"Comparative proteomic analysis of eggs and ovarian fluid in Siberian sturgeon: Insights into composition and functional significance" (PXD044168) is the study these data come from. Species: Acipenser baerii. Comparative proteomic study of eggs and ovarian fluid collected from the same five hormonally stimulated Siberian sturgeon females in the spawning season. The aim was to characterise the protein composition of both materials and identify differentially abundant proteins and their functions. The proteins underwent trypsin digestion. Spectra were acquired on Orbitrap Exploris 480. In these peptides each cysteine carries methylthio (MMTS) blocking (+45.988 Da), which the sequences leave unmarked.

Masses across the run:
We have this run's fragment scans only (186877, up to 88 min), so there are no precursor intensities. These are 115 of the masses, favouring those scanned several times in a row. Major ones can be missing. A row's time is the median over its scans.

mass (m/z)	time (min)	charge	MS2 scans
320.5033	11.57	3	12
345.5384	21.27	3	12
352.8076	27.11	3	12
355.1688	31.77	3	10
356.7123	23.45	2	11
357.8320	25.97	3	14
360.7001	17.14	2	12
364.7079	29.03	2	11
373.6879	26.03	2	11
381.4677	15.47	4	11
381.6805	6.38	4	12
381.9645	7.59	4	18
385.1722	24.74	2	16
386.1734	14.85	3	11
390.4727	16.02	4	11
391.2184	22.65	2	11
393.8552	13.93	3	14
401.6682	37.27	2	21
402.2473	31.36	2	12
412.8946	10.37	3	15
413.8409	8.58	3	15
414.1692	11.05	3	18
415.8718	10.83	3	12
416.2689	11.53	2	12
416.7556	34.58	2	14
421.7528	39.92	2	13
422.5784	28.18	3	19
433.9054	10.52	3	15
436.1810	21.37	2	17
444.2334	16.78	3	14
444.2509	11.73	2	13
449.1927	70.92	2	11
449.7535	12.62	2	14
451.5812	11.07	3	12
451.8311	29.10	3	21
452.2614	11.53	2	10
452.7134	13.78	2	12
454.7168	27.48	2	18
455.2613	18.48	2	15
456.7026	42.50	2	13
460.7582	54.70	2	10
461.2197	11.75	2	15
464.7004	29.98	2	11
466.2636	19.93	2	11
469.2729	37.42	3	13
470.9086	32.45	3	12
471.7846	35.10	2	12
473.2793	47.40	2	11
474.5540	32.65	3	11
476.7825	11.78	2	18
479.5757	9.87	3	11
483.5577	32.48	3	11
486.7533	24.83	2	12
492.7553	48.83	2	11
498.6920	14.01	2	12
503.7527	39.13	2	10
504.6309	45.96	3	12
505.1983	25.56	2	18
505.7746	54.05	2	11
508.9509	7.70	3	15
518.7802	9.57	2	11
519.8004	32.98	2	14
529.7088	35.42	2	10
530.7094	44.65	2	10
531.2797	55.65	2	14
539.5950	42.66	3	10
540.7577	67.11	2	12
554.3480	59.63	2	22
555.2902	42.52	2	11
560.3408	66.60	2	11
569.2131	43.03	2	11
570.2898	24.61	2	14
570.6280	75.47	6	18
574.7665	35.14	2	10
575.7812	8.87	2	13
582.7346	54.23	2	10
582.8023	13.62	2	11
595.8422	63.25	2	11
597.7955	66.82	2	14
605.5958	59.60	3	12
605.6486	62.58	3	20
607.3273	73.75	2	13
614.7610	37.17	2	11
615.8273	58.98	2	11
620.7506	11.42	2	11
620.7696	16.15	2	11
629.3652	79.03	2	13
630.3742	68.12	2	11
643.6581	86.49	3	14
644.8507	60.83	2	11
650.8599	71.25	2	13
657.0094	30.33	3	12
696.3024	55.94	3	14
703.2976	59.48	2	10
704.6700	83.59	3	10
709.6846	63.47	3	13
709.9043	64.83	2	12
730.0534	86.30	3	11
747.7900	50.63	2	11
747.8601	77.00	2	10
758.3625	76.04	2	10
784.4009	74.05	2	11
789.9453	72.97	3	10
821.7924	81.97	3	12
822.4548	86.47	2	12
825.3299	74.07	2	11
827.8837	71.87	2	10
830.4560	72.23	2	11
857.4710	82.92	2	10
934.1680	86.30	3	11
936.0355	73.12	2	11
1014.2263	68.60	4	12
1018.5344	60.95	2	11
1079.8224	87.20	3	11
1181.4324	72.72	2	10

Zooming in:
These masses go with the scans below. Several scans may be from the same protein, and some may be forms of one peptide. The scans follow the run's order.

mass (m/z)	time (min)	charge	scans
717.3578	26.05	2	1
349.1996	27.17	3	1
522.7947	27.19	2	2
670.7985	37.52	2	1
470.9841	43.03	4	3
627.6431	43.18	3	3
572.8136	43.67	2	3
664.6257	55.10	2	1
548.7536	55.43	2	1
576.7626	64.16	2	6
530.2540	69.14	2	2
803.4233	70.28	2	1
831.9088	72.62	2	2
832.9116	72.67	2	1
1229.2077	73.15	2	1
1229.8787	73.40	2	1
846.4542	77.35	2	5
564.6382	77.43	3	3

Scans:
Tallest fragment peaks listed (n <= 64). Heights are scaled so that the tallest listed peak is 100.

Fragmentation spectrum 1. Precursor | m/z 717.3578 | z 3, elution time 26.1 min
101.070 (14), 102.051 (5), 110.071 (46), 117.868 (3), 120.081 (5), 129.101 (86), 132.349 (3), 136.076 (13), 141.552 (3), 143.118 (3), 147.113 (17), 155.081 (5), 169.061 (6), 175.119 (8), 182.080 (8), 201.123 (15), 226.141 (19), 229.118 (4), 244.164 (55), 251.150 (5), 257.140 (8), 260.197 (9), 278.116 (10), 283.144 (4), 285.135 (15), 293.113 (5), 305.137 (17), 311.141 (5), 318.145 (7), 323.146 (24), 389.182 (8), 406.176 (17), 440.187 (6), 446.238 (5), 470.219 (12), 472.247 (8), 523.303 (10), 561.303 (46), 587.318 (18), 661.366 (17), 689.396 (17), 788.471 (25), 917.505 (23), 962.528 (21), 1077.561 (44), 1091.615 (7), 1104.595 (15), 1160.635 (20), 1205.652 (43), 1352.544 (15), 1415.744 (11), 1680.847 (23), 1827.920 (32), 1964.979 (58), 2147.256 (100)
Peptide matches:
1. GQHFYELDDKEVKPGYPK: high, 99%
Source protein: Vitronectin (EOD39_19293, A0A444UYK6, Acipenser ruthenus)
Annotated peaks:
101.070,immonium Q
110.071,immonium H
120.081,immonium F
129.101,y1-H2O
136.076,immonium Y
147.113,y1
155.081,internal-PG
169.061,b2-NH3
201.123,internal-LD-CO
229.118,internal-LD
244.164,y2
257.140,internal-HF-CO
283.144,internal-FY-CO
285.135,internal-HF
293.113,internal-YE
305.137,b3-H2O
311.141,internal-FY
318.145,internal-PGY
323.146,b3
446.238,y4-H2O
470.219,b4
523.303,y9^2
561.303,y5
689.396,y6
788.471,y7
917.505,y8
1160.635,y10
1680.847,y14
1827.920,y15
1964.979,y16

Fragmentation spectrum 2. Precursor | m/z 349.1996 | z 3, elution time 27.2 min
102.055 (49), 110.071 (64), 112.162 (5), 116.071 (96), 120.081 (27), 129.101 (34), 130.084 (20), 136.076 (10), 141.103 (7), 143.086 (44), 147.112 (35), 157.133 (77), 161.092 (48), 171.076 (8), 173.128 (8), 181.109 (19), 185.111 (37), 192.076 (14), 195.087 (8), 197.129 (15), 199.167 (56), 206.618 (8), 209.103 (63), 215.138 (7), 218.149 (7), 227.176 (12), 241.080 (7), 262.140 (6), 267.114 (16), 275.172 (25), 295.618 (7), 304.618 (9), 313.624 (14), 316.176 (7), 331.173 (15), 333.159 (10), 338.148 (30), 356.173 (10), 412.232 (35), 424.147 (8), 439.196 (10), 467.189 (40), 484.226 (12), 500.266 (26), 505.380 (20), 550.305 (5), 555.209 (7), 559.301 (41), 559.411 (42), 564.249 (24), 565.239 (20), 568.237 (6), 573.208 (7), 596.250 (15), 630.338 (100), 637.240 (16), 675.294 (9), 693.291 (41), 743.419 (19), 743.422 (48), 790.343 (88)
Peptide matches:
1. STLLAFHGAK picked at isotope +1: high, 99%
Source protein: ES1 protein-like, mitochondrial (EOD39_11754, A0A444UMU3, Acipenser ruthenus)
Annotated peaks:
110.071,immonium H
120.081,immonium F
129.101,y1-H2O
130.084,y1-NH3
147.112,y1
161.092,a2
171.076,b2-H2O
206.618,y4^2
218.149,y2
275.172,y3
356.173,internal-AFH
412.232,y4
559.301,y5
630.338,y6
743.419,y7

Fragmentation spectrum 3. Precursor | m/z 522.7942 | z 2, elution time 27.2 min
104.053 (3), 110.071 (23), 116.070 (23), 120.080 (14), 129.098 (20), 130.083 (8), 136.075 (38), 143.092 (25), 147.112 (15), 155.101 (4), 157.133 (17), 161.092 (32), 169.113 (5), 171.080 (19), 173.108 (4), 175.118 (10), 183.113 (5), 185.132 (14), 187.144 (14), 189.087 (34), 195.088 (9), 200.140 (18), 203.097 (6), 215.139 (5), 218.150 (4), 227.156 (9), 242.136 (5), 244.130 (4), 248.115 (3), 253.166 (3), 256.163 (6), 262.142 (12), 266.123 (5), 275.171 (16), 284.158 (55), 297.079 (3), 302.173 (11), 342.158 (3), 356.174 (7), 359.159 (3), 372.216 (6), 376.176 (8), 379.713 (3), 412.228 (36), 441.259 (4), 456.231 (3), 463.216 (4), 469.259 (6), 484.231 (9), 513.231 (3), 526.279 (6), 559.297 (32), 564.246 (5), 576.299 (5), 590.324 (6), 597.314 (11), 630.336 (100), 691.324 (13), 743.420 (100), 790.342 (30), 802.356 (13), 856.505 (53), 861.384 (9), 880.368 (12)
Peptide matches:
1. STLLAFHGAK: high, 99%
Source protein: ES1 protein-like, mitochondrial (EOD39_11754, A0A444UMU3, Acipenser ruthenus)
Annotated peaks:
110.071,immonium H
120.080,immonium F
147.112,y1
161.092,a2
187.144,internal-TL-CO
189.087,b2
195.088,internal-HG
200.140,y2-H2O
215.139,internal-TL
218.150,y2
266.123,internal-HGA
275.171,y3
284.158,b3-H2O
302.173,b3
342.158,internal-FHG
356.174,internal-AFH
372.216,y7^2
412.228,y4
469.259,internal-LAFH
559.297,y5
630.336,y6
743.420,y7
856.505,y8

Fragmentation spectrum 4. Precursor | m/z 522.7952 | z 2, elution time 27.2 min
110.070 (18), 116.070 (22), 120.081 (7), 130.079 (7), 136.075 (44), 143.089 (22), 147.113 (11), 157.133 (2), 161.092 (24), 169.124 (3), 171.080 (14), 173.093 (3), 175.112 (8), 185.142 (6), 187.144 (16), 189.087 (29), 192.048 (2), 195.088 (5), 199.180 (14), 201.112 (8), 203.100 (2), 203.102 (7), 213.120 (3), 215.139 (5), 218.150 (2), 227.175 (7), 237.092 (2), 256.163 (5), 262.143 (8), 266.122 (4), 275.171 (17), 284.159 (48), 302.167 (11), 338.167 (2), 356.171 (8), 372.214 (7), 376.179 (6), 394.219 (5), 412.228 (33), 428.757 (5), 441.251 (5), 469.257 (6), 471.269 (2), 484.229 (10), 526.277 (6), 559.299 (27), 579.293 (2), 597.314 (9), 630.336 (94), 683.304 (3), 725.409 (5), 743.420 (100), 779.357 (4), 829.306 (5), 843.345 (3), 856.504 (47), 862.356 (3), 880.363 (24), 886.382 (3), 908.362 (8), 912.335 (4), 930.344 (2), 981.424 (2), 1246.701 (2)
The same precursor as scan 3 and at about the same time. Shared peaks include scan 3's y2, y3, y4, y5, y6, y7, y7^2 and y8.
Peptide matches:
1. STLLAFHGAK: high, 99%
Source protein: ES1 protein-like, mitochondrial (EOD39_11754, A0A444UMU3, Acipenser ruthenus)
Annotated peaks:
110.070,immonium H
120.081,immonium F
147.113,y1
161.092,a2
187.144,internal-TL-CO
189.087,b2
195.088,internal-HG
199.180,internal-LL-CO
215.139,internal-TL
218.150,y2
227.175,internal-LL
266.122,internal-HGA
275.171,y3
284.159,b3-H2O
302.167,b3
356.171,internal-AFH
372.214,y7^2
394.219,y4-H2O
412.228,y4
428.757,y8^2
469.257,internal-LAFH
559.299,y5
630.336,y6
743.420,y7
856.504,y8

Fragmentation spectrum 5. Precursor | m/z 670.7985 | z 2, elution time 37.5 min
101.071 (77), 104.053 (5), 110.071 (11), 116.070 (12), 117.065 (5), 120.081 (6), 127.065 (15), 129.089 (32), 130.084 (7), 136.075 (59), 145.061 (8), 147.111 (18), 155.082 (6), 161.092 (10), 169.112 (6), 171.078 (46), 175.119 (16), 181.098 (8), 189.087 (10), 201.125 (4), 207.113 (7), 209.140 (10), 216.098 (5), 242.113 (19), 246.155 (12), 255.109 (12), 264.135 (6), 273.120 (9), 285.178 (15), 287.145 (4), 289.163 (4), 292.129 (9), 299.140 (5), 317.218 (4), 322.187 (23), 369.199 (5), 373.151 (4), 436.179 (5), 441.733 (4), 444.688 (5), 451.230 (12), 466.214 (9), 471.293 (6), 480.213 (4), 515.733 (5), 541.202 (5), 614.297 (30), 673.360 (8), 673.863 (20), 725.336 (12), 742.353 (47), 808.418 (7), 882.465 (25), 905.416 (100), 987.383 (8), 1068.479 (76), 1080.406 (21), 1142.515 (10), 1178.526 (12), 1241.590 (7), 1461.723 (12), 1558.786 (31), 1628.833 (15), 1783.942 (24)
Peptide matches:
1. GSQYYQYEFR: high, 99%
Source protein: Vitronectin (EOD39_19293, A0A444UYK6, Acipenser ruthenus)
Annotated peaks:
101.071,immonium Q
117.065,a2
120.081,immonium F
136.075,immonium Y
145.061,b2
175.119,y1
216.098,internal-SQ
255.109,b3-H2O
264.135,internal-QY-CO
273.120,b3
292.129,internal-QY
322.187,y2
436.179,b4
451.230,y3
614.297,y4
742.353,y5
905.416,y6
1068.479,y7
1178.526,y8-H2O

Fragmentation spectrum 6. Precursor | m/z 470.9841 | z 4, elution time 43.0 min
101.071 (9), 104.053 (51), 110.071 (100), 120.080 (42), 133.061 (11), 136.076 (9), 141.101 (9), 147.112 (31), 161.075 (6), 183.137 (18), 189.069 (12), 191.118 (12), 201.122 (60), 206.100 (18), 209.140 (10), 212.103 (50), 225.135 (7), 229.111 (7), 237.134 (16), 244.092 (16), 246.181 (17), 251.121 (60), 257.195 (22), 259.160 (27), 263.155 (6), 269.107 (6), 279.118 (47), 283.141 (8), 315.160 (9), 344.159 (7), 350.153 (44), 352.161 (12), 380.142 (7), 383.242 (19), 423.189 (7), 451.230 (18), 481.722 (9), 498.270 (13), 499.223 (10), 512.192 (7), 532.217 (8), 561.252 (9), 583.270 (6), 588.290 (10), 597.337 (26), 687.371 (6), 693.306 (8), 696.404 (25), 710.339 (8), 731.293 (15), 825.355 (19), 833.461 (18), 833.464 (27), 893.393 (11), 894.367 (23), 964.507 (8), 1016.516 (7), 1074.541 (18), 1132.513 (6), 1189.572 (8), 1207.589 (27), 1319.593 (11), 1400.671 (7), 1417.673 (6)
Peptide matches:
1. MFAPNIDQMHVVDHVK: high, 99%
Source protein: ES1 protein-like, mitochondrial (EOD39_11754, A0A444UMU3, Acipenser ruthenus)
Annotated peaks:
101.071,immonium Q
104.053,immonium M
110.071,immonium H
120.080,immonium F
147.112,y1
209.140,internal-HV-CO
212.103,internal-PN
237.134,internal-HV
244.092,internal-DQ
246.181,y2
251.121,a2
269.107,internal-MH
279.118,b2
283.141,internal-APN
350.153,b3
352.161,internal-VDH
383.242,y3
451.230,internal-HVVD
498.270,y4
512.192,internal-DQMH
561.252,b5
597.337,y5
696.404,y6
833.464,y7
964.507,y8
1074.541,y9-H2O
1189.572,y10-H2O
1207.589,y10
1417.673,y12-NH3

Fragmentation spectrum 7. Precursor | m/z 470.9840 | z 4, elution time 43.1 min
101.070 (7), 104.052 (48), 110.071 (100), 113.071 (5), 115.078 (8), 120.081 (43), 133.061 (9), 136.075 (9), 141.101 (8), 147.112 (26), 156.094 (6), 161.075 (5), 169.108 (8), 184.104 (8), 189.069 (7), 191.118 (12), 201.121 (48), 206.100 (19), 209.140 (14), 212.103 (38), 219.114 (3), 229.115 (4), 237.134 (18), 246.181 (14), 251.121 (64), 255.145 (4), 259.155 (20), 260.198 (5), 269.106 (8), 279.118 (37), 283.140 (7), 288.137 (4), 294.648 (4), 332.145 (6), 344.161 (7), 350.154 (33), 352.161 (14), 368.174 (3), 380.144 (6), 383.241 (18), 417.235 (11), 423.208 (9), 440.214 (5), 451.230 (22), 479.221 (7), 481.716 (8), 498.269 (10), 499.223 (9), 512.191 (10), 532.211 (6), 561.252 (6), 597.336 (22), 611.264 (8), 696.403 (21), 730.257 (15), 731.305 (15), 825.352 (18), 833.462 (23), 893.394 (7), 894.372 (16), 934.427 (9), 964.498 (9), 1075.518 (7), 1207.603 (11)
Same precursor as scan 6 and at about the same time. Shared peaks include that scan's y2, y3, y4, y5, y6, y7, y8 and y10.
Peptide matches:
1. MFAPNIDQMHVVDHVK: high, 99%
Source protein: ES1 protein-like, mitochondrial (EOD39_11754, A0A444UMU3, Acipenser ruthenus)
Annotated peaks:
101.070,immonium Q
104.052,immonium M
110.071,immonium H
120.081,immonium F
147.112,y1
191.118,internal-FA-CO
209.140,internal-HV-CO
212.103,internal-PN
219.114,internal-FA
237.134,internal-HV
246.181,y2
251.121,a2
269.106,internal-MH
279.118,b2
283.140,internal-APN
332.145,b3-H2O
350.154,b3
352.161,internal-VDH
368.174,internal-MHV
383.241,y3
417.235,y7^2
440.214,internal-PNID
451.230,internal-HVVD
498.269,y4
512.191,internal-DQMH
561.252,b5
597.336,y5
696.403,y6
833.462,y7
964.498,y8
1207.603,y10

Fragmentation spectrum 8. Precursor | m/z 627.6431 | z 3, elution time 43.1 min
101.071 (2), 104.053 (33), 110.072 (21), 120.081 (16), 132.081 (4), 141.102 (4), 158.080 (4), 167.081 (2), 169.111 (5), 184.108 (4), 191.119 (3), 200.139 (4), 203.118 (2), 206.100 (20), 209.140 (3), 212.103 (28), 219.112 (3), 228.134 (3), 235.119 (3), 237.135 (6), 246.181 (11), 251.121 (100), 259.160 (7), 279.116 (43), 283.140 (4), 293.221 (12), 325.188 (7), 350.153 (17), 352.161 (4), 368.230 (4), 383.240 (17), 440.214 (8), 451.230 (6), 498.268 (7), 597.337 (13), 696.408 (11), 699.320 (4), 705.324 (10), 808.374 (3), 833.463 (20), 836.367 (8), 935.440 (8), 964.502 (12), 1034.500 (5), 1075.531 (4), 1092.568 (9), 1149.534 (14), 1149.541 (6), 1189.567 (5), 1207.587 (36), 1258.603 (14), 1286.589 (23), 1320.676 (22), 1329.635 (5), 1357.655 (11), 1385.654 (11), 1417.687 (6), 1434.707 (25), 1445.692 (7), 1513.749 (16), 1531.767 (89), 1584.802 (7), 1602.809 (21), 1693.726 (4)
The same neutral mass as scan 6, in a different charge state and at about the same time. The peaks in common include scan 6's y2, y3, y4, y5, y6, y7, y8 and y10.
Peptide matches:
1. MFAPNIDQMHVVDHVK: high, 99%
Source protein: ES1 protein-like, mitochondrial (EOD39_11754, A0A444UMU3, Acipenser ruthenus)
Annotated peaks:
101.071,immonium Q
104.053,immonium M
110.072,immonium H
120.081,immonium F
184.108,internal-PN-CO
191.119,internal-FA-CO
200.139,internal-NI-CO
209.140,internal-HV-CO
212.103,internal-PN
219.112,internal-FA
228.134,internal-NI
237.135,internal-HV
246.181,y2
251.121,a2
279.116,b2
283.140,internal-APN
325.188,internal-PNI
350.153,b3
352.161,internal-VDH
383.240,y3
440.214,internal-PNID
451.230,internal-HVVD
498.268,y4
597.337,y5
696.408,y6
833.463,y7
964.502,y8
1075.531,y9-NH3
1092.568,y9
1189.567,y10-H2O
1207.587,y10
1320.676,y11
1417.687,y12-NH3
1434.707,y12
1513.749,y13-H2O
1531.767,y13
1584.802,y14-H2O
1602.809,y14

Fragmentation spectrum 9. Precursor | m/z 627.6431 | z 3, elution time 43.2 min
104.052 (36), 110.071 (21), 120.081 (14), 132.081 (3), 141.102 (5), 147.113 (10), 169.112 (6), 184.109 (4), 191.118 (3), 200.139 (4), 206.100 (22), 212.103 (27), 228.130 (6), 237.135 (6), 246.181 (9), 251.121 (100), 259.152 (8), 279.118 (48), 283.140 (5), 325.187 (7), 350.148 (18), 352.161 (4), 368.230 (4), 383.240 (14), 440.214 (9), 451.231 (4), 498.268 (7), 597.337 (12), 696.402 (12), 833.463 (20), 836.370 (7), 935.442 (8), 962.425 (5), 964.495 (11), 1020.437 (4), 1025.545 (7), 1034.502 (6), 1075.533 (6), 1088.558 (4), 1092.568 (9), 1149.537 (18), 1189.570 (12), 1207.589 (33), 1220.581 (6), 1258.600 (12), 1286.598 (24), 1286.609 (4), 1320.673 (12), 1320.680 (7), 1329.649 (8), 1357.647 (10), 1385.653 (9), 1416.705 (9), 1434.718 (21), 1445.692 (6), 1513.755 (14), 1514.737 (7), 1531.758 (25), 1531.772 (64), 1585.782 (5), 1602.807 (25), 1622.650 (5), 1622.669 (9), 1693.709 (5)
Same precursor as scan 8 and at about the same time. The peaks in common include scan 8's y7, y8, y9, y10, y11, y12, y13 and y14.
Peptide matches:
1. MFAPNIDQMHVVDHVK: high, 99%
Source protein: ES1 protein-like, mitochondrial (EOD39_11754, A0A444UMU3, Acipenser ruthenus)
Annotated peaks:
104.052,immonium M
110.071,immonium H
120.081,immonium F
147.113,y1
184.109,internal-PN-CO
212.103,internal-PN
237.135,internal-HV
246.181,y2
251.121,a2
279.118,b2
283.140,internal-APN
325.187,internal-PNI
352.161,internal-VDH
383.240,y3
440.214,internal-PNID
451.231,internal-HVVD
498.268,y4
597.337,y5
696.402,y6
833.463,y7
964.495,y8
1075.533,y9-NH3
1092.568,y9
1189.570,y10-H2O
1207.589,y10
1320.673,y11
1416.705,y12-H2O
1434.718,y12
1513.755,y13-H2O
1514.737,y13-NH3
1531.772,y13
1585.782,y14-NH3
1602.807,y14

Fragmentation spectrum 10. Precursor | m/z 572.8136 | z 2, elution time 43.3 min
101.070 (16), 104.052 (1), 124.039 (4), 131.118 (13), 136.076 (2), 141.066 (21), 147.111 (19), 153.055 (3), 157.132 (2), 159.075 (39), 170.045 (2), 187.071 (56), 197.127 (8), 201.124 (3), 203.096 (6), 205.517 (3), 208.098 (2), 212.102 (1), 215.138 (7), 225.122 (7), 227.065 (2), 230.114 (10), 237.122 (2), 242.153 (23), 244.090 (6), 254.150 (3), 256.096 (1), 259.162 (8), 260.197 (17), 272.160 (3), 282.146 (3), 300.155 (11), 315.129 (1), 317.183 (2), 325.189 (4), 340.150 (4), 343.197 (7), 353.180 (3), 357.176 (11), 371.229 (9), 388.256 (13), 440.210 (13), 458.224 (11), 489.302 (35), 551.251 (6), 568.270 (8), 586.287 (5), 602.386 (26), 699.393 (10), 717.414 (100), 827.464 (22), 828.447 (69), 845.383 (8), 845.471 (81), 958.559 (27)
Peptide matches:
1. GEIQDLTQLK: high, 99%
Source protein: ES1 protein-like, mitochondrial (EOD39_11754, A0A444UMU3, Acipenser ruthenus)
Annotated peaks:
101.070,immonium Q
147.111,y1
159.075,a2
187.071,b2
197.127,internal-LT-H2O
212.102,internal-TQ-H2O
215.138,internal-LT
230.114,internal-TQ
260.197,y2
272.160,a3
282.146,b3-H2O
300.155,b3
325.189,internal-LTQ-H2O
343.197,internal-LTQ
357.176,internal-IQD
371.229,y3-NH3
388.256,y3
458.224,internal-QDLT
489.302,y4
602.386,y5
717.414,y6
827.464,y7-H2O
828.447,y7-NH3
845.471,y7
958.559,y8

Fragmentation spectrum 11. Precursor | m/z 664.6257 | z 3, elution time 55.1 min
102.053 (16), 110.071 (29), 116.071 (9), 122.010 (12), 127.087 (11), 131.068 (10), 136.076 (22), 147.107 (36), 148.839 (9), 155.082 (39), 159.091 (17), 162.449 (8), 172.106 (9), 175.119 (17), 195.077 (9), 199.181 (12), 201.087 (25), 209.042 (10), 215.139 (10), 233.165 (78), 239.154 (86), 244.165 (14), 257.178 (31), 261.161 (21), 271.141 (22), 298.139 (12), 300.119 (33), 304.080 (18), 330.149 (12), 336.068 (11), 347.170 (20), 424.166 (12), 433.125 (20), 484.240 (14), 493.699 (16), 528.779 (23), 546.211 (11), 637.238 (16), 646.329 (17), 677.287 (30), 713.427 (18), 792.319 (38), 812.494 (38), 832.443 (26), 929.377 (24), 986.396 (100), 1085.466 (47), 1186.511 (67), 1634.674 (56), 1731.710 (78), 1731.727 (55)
Peptide matches:
1. IFPGCELTVGHDTNDDGR: high, 99%
Source protein: ES1 protein-like, mitochondrial (EOD39_11754, A0A444UMU3, Acipenser ruthenus)
Annotated peaks:
110.071,immonium H
127.087,internal-PG-CO
155.082,internal-PG
175.119,y1
215.139,internal-LT
233.165,a2
261.161,b2
304.080,internal-PGC
336.068,internal-GCE
347.170,y3
433.125,internal-PGCE
493.699,y9^2
546.211,internal-PGCEL
677.287,y6
792.319,y7
929.377,y8
986.396,y9
1085.466,y10
1186.511,y11
1634.674,y15
1731.710,y16

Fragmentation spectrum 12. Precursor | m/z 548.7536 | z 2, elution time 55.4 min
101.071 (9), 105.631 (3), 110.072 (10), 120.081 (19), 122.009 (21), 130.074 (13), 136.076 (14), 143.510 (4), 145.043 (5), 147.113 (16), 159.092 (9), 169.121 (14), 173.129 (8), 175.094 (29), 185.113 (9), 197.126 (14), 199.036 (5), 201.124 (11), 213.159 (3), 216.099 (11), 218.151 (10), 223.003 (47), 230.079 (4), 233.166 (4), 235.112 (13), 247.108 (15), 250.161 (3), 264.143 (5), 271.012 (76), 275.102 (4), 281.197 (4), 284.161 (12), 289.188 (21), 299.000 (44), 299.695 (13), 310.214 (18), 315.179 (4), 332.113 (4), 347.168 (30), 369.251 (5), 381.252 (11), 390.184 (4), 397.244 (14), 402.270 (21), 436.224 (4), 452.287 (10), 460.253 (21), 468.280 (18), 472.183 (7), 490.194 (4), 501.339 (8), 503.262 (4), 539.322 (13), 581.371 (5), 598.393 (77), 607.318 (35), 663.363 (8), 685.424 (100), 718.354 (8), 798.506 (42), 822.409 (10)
Peptide matches:
1. CCISPVLAAK: high, 99%
Source protein: ES1 protein-like, mitochondrial (EOD39_11754, A0A444UMU3, Acipenser ruthenus)
Annotated peaks:
122.009,a1
147.113,y1
201.124,y2-NH3
218.151,y2
284.161,internal-SPV
289.188,y3
299.000,b2
299.695,y6^2
310.214,internal-PVL
381.252,internal-PVLA
397.244,internal-ISPV
402.270,y4
452.287,internal-PVLAA
501.339,y5
581.371,y6-NH3
598.393,y6
685.424,y7
798.506,y8

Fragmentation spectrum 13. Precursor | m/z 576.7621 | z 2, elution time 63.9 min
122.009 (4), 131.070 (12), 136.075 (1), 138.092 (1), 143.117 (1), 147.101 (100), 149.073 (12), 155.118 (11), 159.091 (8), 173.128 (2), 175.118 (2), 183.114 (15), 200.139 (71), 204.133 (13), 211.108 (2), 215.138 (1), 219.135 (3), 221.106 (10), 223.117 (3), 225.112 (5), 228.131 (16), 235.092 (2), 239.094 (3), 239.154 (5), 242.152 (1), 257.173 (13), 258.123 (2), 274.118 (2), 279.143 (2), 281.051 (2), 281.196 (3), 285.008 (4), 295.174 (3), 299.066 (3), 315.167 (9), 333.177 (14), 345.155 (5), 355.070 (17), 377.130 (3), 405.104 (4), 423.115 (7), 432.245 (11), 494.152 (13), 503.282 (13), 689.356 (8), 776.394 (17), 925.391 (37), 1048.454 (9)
Peptide matches:
1. NLCSWAVEGK: high, 99%
Source protein: ES1 protein-like, mitochondrial (EOD39_11754, A0A444UMU3, Acipenser ruthenus)
Annotated peaks:
159.091,immonium W
200.139,a2
204.133,y2
211.108,b2-NH3
228.131,b2
258.123,internal-WA
274.118,internal-SW
315.167,y3-H2O
333.177,y3
345.155,internal-SWA
377.130,b3
405.104,internal-CSW-H2O
423.115,internal-CSW
432.245,y4
494.152,internal-CSWA
503.282,y5
689.356,y6
776.394,y7
925.391,y8

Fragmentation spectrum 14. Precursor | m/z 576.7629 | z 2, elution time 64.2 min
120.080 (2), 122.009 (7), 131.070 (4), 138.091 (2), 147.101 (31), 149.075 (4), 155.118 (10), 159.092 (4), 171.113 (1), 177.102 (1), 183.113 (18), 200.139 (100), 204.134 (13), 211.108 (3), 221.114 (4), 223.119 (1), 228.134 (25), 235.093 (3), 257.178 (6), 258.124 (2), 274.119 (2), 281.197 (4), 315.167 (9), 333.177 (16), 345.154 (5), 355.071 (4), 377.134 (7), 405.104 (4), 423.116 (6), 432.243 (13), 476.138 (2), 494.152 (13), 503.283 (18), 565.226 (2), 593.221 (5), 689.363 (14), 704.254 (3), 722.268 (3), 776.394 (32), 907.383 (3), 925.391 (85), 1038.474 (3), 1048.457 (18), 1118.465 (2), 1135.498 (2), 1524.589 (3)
The same precursor as scan 13 and at about the same time. Shared peaks include that scan's b3, y2, y3, y4, y5, y6, y7 and y8.
Peptide matches:
1. NLCSWAVEGK: high, 99%
Source protein: ES1 protein-like, mitochondrial (EOD39_11754, A0A444UMU3, Acipenser ruthenus)
Annotated peaks:
159.092,immonium W
171.113,internal-AV
200.139,a2
204.134,y2
211.108,b2-NH3
228.134,b2
258.124,internal-WA
274.119,internal-SW
315.167,y3-H2O
333.177,y3
345.154,internal-SWA
377.134,b3
405.104,internal-CSW-H2O
423.116,internal-CSW
432.243,y4
494.152,internal-CSWA
503.283,y5
689.363,y6
704.254,b6-NH3
776.394,y7
907.383,y8-H2O
925.391,y8
1038.474,y9

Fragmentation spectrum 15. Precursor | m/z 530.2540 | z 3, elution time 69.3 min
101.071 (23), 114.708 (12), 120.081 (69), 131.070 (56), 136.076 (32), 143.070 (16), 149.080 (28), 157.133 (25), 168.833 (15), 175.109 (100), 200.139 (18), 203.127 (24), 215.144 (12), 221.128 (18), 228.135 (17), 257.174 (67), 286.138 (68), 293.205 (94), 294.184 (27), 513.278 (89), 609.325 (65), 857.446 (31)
Peptide matches: none found

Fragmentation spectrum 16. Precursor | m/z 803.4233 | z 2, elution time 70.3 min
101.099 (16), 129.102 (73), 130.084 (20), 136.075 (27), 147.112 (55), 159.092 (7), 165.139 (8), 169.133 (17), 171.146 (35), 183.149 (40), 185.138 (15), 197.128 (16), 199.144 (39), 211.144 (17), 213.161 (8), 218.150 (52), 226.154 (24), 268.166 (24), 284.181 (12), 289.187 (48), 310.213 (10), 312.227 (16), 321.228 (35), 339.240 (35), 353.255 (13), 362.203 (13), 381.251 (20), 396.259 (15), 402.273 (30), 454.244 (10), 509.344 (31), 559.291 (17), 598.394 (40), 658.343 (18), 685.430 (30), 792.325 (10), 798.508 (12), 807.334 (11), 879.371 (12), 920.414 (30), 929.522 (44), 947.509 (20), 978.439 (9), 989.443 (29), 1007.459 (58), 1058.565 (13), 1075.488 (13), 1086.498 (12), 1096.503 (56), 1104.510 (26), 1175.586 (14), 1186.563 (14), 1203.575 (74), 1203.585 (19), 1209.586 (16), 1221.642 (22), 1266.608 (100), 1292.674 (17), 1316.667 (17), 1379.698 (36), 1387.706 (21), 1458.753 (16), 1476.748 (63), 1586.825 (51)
Peptide matches:
1. KPIGLCCISPVLAAK picked at isotope +1: high, 99%
Source protein: ES1 protein-like, mitochondrial (EOD39_11754, A0A444UMU3, Acipenser ruthenus)
Annotated peaks:
129.102,y1-H2O
130.084,y1-NH3
147.112,y1
169.133,internal-PV-CO
183.149,internal-PI-CO
197.128,internal-PV
211.144,internal-PI
213.161,internal-VL
218.150,y2
226.154,b2
268.166,internal-PIG
289.187,y3
310.213,internal-PVL
321.228,b3-H2O
339.240,b3
381.251,internal-PIGL
396.259,b4
402.273,y4
509.344,b5
598.394,y6
658.343,b6
685.430,y7
798.508,y8
807.334,b7
920.414,b8
947.509,y9
989.443,b9-H2O
1007.459,b9
1086.498,b10-H2O
1096.503,y10
1104.510,b10
1175.586,a11
1186.563,b11-NH3
1203.575,b11
1209.586,y11
1266.608,y12
1316.667,b12
1379.698,y13
1387.706,b13
1458.753,b14
1476.748,y14

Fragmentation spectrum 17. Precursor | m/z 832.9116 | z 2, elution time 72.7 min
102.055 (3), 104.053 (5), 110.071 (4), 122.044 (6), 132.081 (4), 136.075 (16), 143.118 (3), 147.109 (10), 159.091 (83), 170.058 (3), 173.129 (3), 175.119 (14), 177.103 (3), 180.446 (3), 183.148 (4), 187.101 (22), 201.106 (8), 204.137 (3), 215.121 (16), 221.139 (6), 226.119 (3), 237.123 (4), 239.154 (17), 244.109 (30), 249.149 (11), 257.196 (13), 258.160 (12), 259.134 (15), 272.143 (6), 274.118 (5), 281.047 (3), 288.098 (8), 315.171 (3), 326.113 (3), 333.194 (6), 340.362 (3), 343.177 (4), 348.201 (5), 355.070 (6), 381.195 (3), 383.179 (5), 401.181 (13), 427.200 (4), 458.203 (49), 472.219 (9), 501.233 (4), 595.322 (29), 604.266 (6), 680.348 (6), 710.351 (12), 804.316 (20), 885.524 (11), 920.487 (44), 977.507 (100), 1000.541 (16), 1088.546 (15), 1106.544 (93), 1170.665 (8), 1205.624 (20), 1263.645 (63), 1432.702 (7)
Peptide matches:
1. DVWGVEGPIDTAFTR picked at isotope +2: high, 99%
Source protein: Vitronectin (EOD39_19293, A0A444UYK6, Acipenser ruthenus)
Annotated peaks:
102.055,immonium E
159.091,immonium W
175.119,y1
244.109,internal-WG
258.160,y2-H2O
343.177,internal-VWG
383.179,b3-H2O
401.181,b3
458.203,b4
472.219,internal-WGVE
595.322,y5
710.351,y6
920.487,y8
977.507,y9
1088.546,y10-H2O
1106.544,y10
1205.624,y11

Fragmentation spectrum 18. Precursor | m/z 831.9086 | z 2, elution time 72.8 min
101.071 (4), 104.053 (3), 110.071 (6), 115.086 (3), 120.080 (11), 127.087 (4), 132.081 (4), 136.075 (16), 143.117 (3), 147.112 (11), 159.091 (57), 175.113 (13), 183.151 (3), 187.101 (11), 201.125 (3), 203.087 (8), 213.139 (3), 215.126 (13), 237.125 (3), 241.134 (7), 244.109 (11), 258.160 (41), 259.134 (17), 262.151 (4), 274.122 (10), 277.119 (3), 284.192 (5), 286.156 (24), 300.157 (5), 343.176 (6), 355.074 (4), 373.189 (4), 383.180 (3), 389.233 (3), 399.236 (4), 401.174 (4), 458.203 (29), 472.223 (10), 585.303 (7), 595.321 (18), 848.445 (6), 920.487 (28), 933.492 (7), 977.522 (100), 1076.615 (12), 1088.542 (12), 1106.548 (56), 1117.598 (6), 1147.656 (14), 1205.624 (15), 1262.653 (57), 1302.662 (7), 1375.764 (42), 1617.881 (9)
Peptide matches:
1. DVWGVEGPIDTAFTR: fairly high, 90%
Source protein: Vitronectin (EOD39_19293, A0A444UYK6, Acipenser ruthenus)
Annotated peaks:
120.080,immonium F
159.091,immonium W
244.109,internal-WG
258.160,y2-H2O
286.156,internal-VW
343.176,internal-VWG
373.189,a3
401.174,b3
458.203,b4
472.223,internal-WGVE
595.321,y5
920.487,y8
977.522,y9
1088.542,y10-H2O
1106.548,y10
1205.624,y11
1262.653,y12

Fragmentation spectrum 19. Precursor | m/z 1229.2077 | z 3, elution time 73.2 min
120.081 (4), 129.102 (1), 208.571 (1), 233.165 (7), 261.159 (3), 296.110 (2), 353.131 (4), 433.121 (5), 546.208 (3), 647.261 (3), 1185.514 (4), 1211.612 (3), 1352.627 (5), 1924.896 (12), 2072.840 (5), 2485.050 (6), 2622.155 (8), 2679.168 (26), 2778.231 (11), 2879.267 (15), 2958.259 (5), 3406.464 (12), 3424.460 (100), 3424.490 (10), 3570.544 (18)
Peptide matches:
1. IFPGCELTVGHDTNDDGRFPDSETAGAIQELGCK picked at isotope +1: fairly high, 90%
Source protein: ES1 protein-like, mitochondrial (EOD39_11754, A0A444UMU3, Acipenser ruthenus)
Annotated peaks:
120.081,immonium F
129.102,y1-H2O
233.165,a2
261.159,b2
296.110,y2
353.131,y3
433.121,internal-PGCE
546.208,internal-PGCEL
1185.514,y22^2
1352.627,y13
1924.896,y18
2485.050,y23
2622.155,y24
2679.168,y25
2778.231,b26
2879.267,y27
3406.464,y32-H2O
3424.460,y32

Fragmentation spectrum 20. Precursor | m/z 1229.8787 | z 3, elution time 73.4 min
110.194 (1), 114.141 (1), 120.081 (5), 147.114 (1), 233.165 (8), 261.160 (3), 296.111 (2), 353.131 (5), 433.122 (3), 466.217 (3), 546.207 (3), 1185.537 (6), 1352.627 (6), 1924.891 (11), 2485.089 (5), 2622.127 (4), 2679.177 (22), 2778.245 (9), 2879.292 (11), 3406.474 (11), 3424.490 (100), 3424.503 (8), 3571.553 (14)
Peptide matches:
1. IFPGCELTVGHDTNDDGRFPDSETAGAIQELGCK picked at isotope +3: fairly high, 90%
Source protein: ES1 protein-like, mitochondrial (EOD39_11754, A0A444UMU3, Acipenser ruthenus)
Annotated peaks:
120.081,immonium F
147.114,y1
233.165,a2
261.160,b2
296.111,y2
353.131,y3
433.122,internal-PGCE
466.217,y4
546.207,internal-PGCEL
1185.537,y22^2
1352.627,y13
1924.891,y18
2485.089,y23
2622.127,y24
2679.177,y25
2778.245,y26
2879.292,y27
3406.474,y32-H2O
3424.490,y32
3571.553,y33

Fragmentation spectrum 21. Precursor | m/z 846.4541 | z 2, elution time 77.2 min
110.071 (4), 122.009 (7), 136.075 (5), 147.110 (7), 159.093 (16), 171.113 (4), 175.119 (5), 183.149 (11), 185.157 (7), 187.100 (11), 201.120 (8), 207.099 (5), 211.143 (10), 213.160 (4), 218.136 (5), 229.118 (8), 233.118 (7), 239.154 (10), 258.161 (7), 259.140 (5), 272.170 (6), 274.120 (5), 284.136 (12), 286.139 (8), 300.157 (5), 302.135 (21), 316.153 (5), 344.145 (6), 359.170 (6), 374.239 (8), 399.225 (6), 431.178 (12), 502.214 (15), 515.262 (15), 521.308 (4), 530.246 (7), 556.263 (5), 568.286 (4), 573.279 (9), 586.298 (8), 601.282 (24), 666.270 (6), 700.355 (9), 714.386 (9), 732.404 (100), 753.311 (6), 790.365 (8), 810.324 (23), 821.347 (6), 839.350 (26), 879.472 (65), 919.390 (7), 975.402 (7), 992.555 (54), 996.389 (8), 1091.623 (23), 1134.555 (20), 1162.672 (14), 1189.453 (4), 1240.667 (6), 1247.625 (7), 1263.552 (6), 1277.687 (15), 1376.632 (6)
Peptide matches:
1. VSDLDAVIFPGGFGVAK: high, 99%
Source protein: ES1 protein-like, mitochondrial (EOD39_11754, A0A444UMU3, Acipenser ruthenus)
Annotated peaks:
171.113,internal-AV
213.160,internal-VI
229.118,internal-DL
286.139,internal-DAV
300.157,internal-LDA
302.135,b3
316.153,internal-SDL
344.145,internal-DLD
359.170,internal-FPGG
374.239,y4
399.225,internal-LDAV
431.178,internal-SDLD
515.262,internal-PGGFGV
521.308,y5
530.246,b5
601.282,b6
700.355,b7
732.404,y8
879.472,y9
992.555,y10
1091.623,y11
1277.687,y13

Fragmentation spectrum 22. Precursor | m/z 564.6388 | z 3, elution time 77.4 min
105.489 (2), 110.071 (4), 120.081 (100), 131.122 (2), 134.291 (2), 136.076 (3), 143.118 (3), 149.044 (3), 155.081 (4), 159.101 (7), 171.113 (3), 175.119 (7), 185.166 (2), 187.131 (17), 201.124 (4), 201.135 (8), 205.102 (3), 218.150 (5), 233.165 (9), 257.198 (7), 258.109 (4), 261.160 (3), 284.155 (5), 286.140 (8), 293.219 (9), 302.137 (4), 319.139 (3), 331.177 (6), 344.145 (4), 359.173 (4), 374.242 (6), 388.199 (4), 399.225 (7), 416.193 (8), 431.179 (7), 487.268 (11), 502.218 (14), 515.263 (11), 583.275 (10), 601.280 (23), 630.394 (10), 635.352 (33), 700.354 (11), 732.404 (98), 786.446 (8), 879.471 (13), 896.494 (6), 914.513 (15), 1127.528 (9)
The same neutral mass as scan 21, in a different charge state and at about the same time. Recurring here: scan 21's b3, b6, b7, y4, y8 and y9.
Peptide matches:
1. VSDLDAVIFPGGFGVAK: high, 99%
Source protein: ES1 protein-like, mitochondrial (EOD39_11754, A0A444UMU3, Acipenser ruthenus)
Annotated peaks:
120.081,immonium F
143.118,internal-AV-CO
155.081,internal-PG
171.113,internal-AV
201.124,y2-NH3
218.150,y2
261.160,y5^2
286.140,internal-DAV
302.137,b3
319.139,internal-GGFG
344.145,internal-DLD
359.173,internal-FPGG
374.242,y4
399.225,internal-LDAV
416.193,internal-PGGFG
431.179,internal-SDLD
515.263,internal-PGGFGV
583.275,b6-H2O
601.280,b6
635.352,y7
700.354,b7
732.404,y8
879.471,y9

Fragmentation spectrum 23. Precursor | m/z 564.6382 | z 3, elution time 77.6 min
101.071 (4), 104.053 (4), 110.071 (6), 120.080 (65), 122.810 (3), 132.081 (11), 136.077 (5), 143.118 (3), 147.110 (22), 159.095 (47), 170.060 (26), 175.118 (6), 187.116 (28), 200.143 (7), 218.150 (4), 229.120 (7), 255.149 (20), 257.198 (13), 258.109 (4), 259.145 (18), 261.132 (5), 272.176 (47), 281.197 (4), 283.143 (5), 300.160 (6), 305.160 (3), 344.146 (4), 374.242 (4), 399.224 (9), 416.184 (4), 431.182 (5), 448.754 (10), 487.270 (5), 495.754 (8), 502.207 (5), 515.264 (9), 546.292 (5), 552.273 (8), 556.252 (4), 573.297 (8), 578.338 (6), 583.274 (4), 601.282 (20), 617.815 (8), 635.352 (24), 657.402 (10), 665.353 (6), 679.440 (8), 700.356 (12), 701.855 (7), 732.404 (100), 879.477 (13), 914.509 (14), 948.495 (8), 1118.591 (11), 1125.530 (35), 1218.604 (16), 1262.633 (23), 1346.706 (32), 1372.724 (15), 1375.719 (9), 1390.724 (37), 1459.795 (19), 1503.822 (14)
The same neutral mass as scan 21, in a different charge state and at about the same time. Shared peaks include that scan's b6, b7, y4, y8 and y9.
Peptide matches:
1. VSDLDAVIFPGGFGVAK: high, 99%
Source protein: ES1 protein-like, mitochondrial (EOD39_11754, A0A444UMU3, Acipenser ruthenus)
Annotated peaks:
120.080,immonium F
147.110,y1
218.150,y2
344.146,internal-DLD
374.242,y4
399.224,internal-LDAV
515.264,internal-PGGFGV
578.338,y6
583.274,b6-H2O
601.282,b6
635.352,y7
700.356,b7
732.404,y8
879.477,y9

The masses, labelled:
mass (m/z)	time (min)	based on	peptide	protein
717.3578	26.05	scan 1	GQHFYELDDKEVKPGYPK	Vitronectin (A0A444UYK6)
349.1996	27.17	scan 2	STLLAFHGAK picked at isotope +1	ES1 protein-like, mitochondrial (A0A444UMU3)
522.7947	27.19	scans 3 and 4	STLLAFHGAK	ES1 protein-like, mitochondrial (A0A444UMU3)
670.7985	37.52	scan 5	GSQYYQYEFR	Vitronectin (A0A444UYK6)
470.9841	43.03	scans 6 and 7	MFAPNIDQMHVVDHVK	ES1 protein-like, mitochondrial (A0A444UMU3)
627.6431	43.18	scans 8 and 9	MFAPNIDQMHVVDHVK	ES1 protein-like, mitochondrial (A0A444UMU3)
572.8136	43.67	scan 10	GEIQDLTQLK	ES1 protein-like, mitochondrial (A0A444UMU3)
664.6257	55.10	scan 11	IFPGCELTVGHDTNDDGR	ES1 protein-like, mitochondrial (A0A444UMU3)
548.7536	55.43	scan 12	CCISPVLAAK	ES1 protein-like, mitochondrial (A0A444UMU3)
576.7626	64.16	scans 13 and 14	NLCSWAVEGK	ES1 protein-like, mitochondrial (A0A444UMU3)
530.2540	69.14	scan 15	no label	-
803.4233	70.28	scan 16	KPIGLCCISPVLAAK picked at isotope +1	ES1 protein-like, mitochondrial (A0A444UMU3)
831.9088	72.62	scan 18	DVWGVEGPIDTAFTR	Vitronectin (A0A444UYK6)
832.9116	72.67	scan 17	DVWGVEGPIDTAFTR picked at isotope +2	Vitronectin (A0A444UYK6)
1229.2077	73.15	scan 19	IFPGCELTVGHDTNDDGRFPDSETAGAIQELGCK picked at isotope +1	ES1 protein-like, mitochondrial (A0A444UMU3)
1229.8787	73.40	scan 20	IFPGCELTVGHDTNDDGRFPDSETAGAIQELGCK picked at isotope +3	ES1 protein-like, mitochondrial (A0A444UMU3)
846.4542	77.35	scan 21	VSDLDAVIFPGGFGVAK	ES1 protein-like, mitochondrial (A0A444UMU3)
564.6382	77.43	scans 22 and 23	VSDLDAVIFPGGFGVAK	ES1 protein-like, mitochondrial (A0A444UMU3)

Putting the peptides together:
- Scans 1, 5, 17 and 18: 3 peptides of Vitronectin (EOD39_19293, A0A444UYK6, Acipenser ruthenus). These scans cover residues 169-186, 190-204 and 268-277 of its 325 residues.
- Scans 2, 3, 4, 6, 7, 8, 9, 10, 11, 12, 13, 14, 16, 19, 20, 21, 22 and 23: 9 peptides of ES1 protein-like, mitochondrial (EOD39_11754, A0A444UMU3, Acipenser ruthenus). These scans cover residues 39-54, 74-110 and 120-178 of its 225 residues.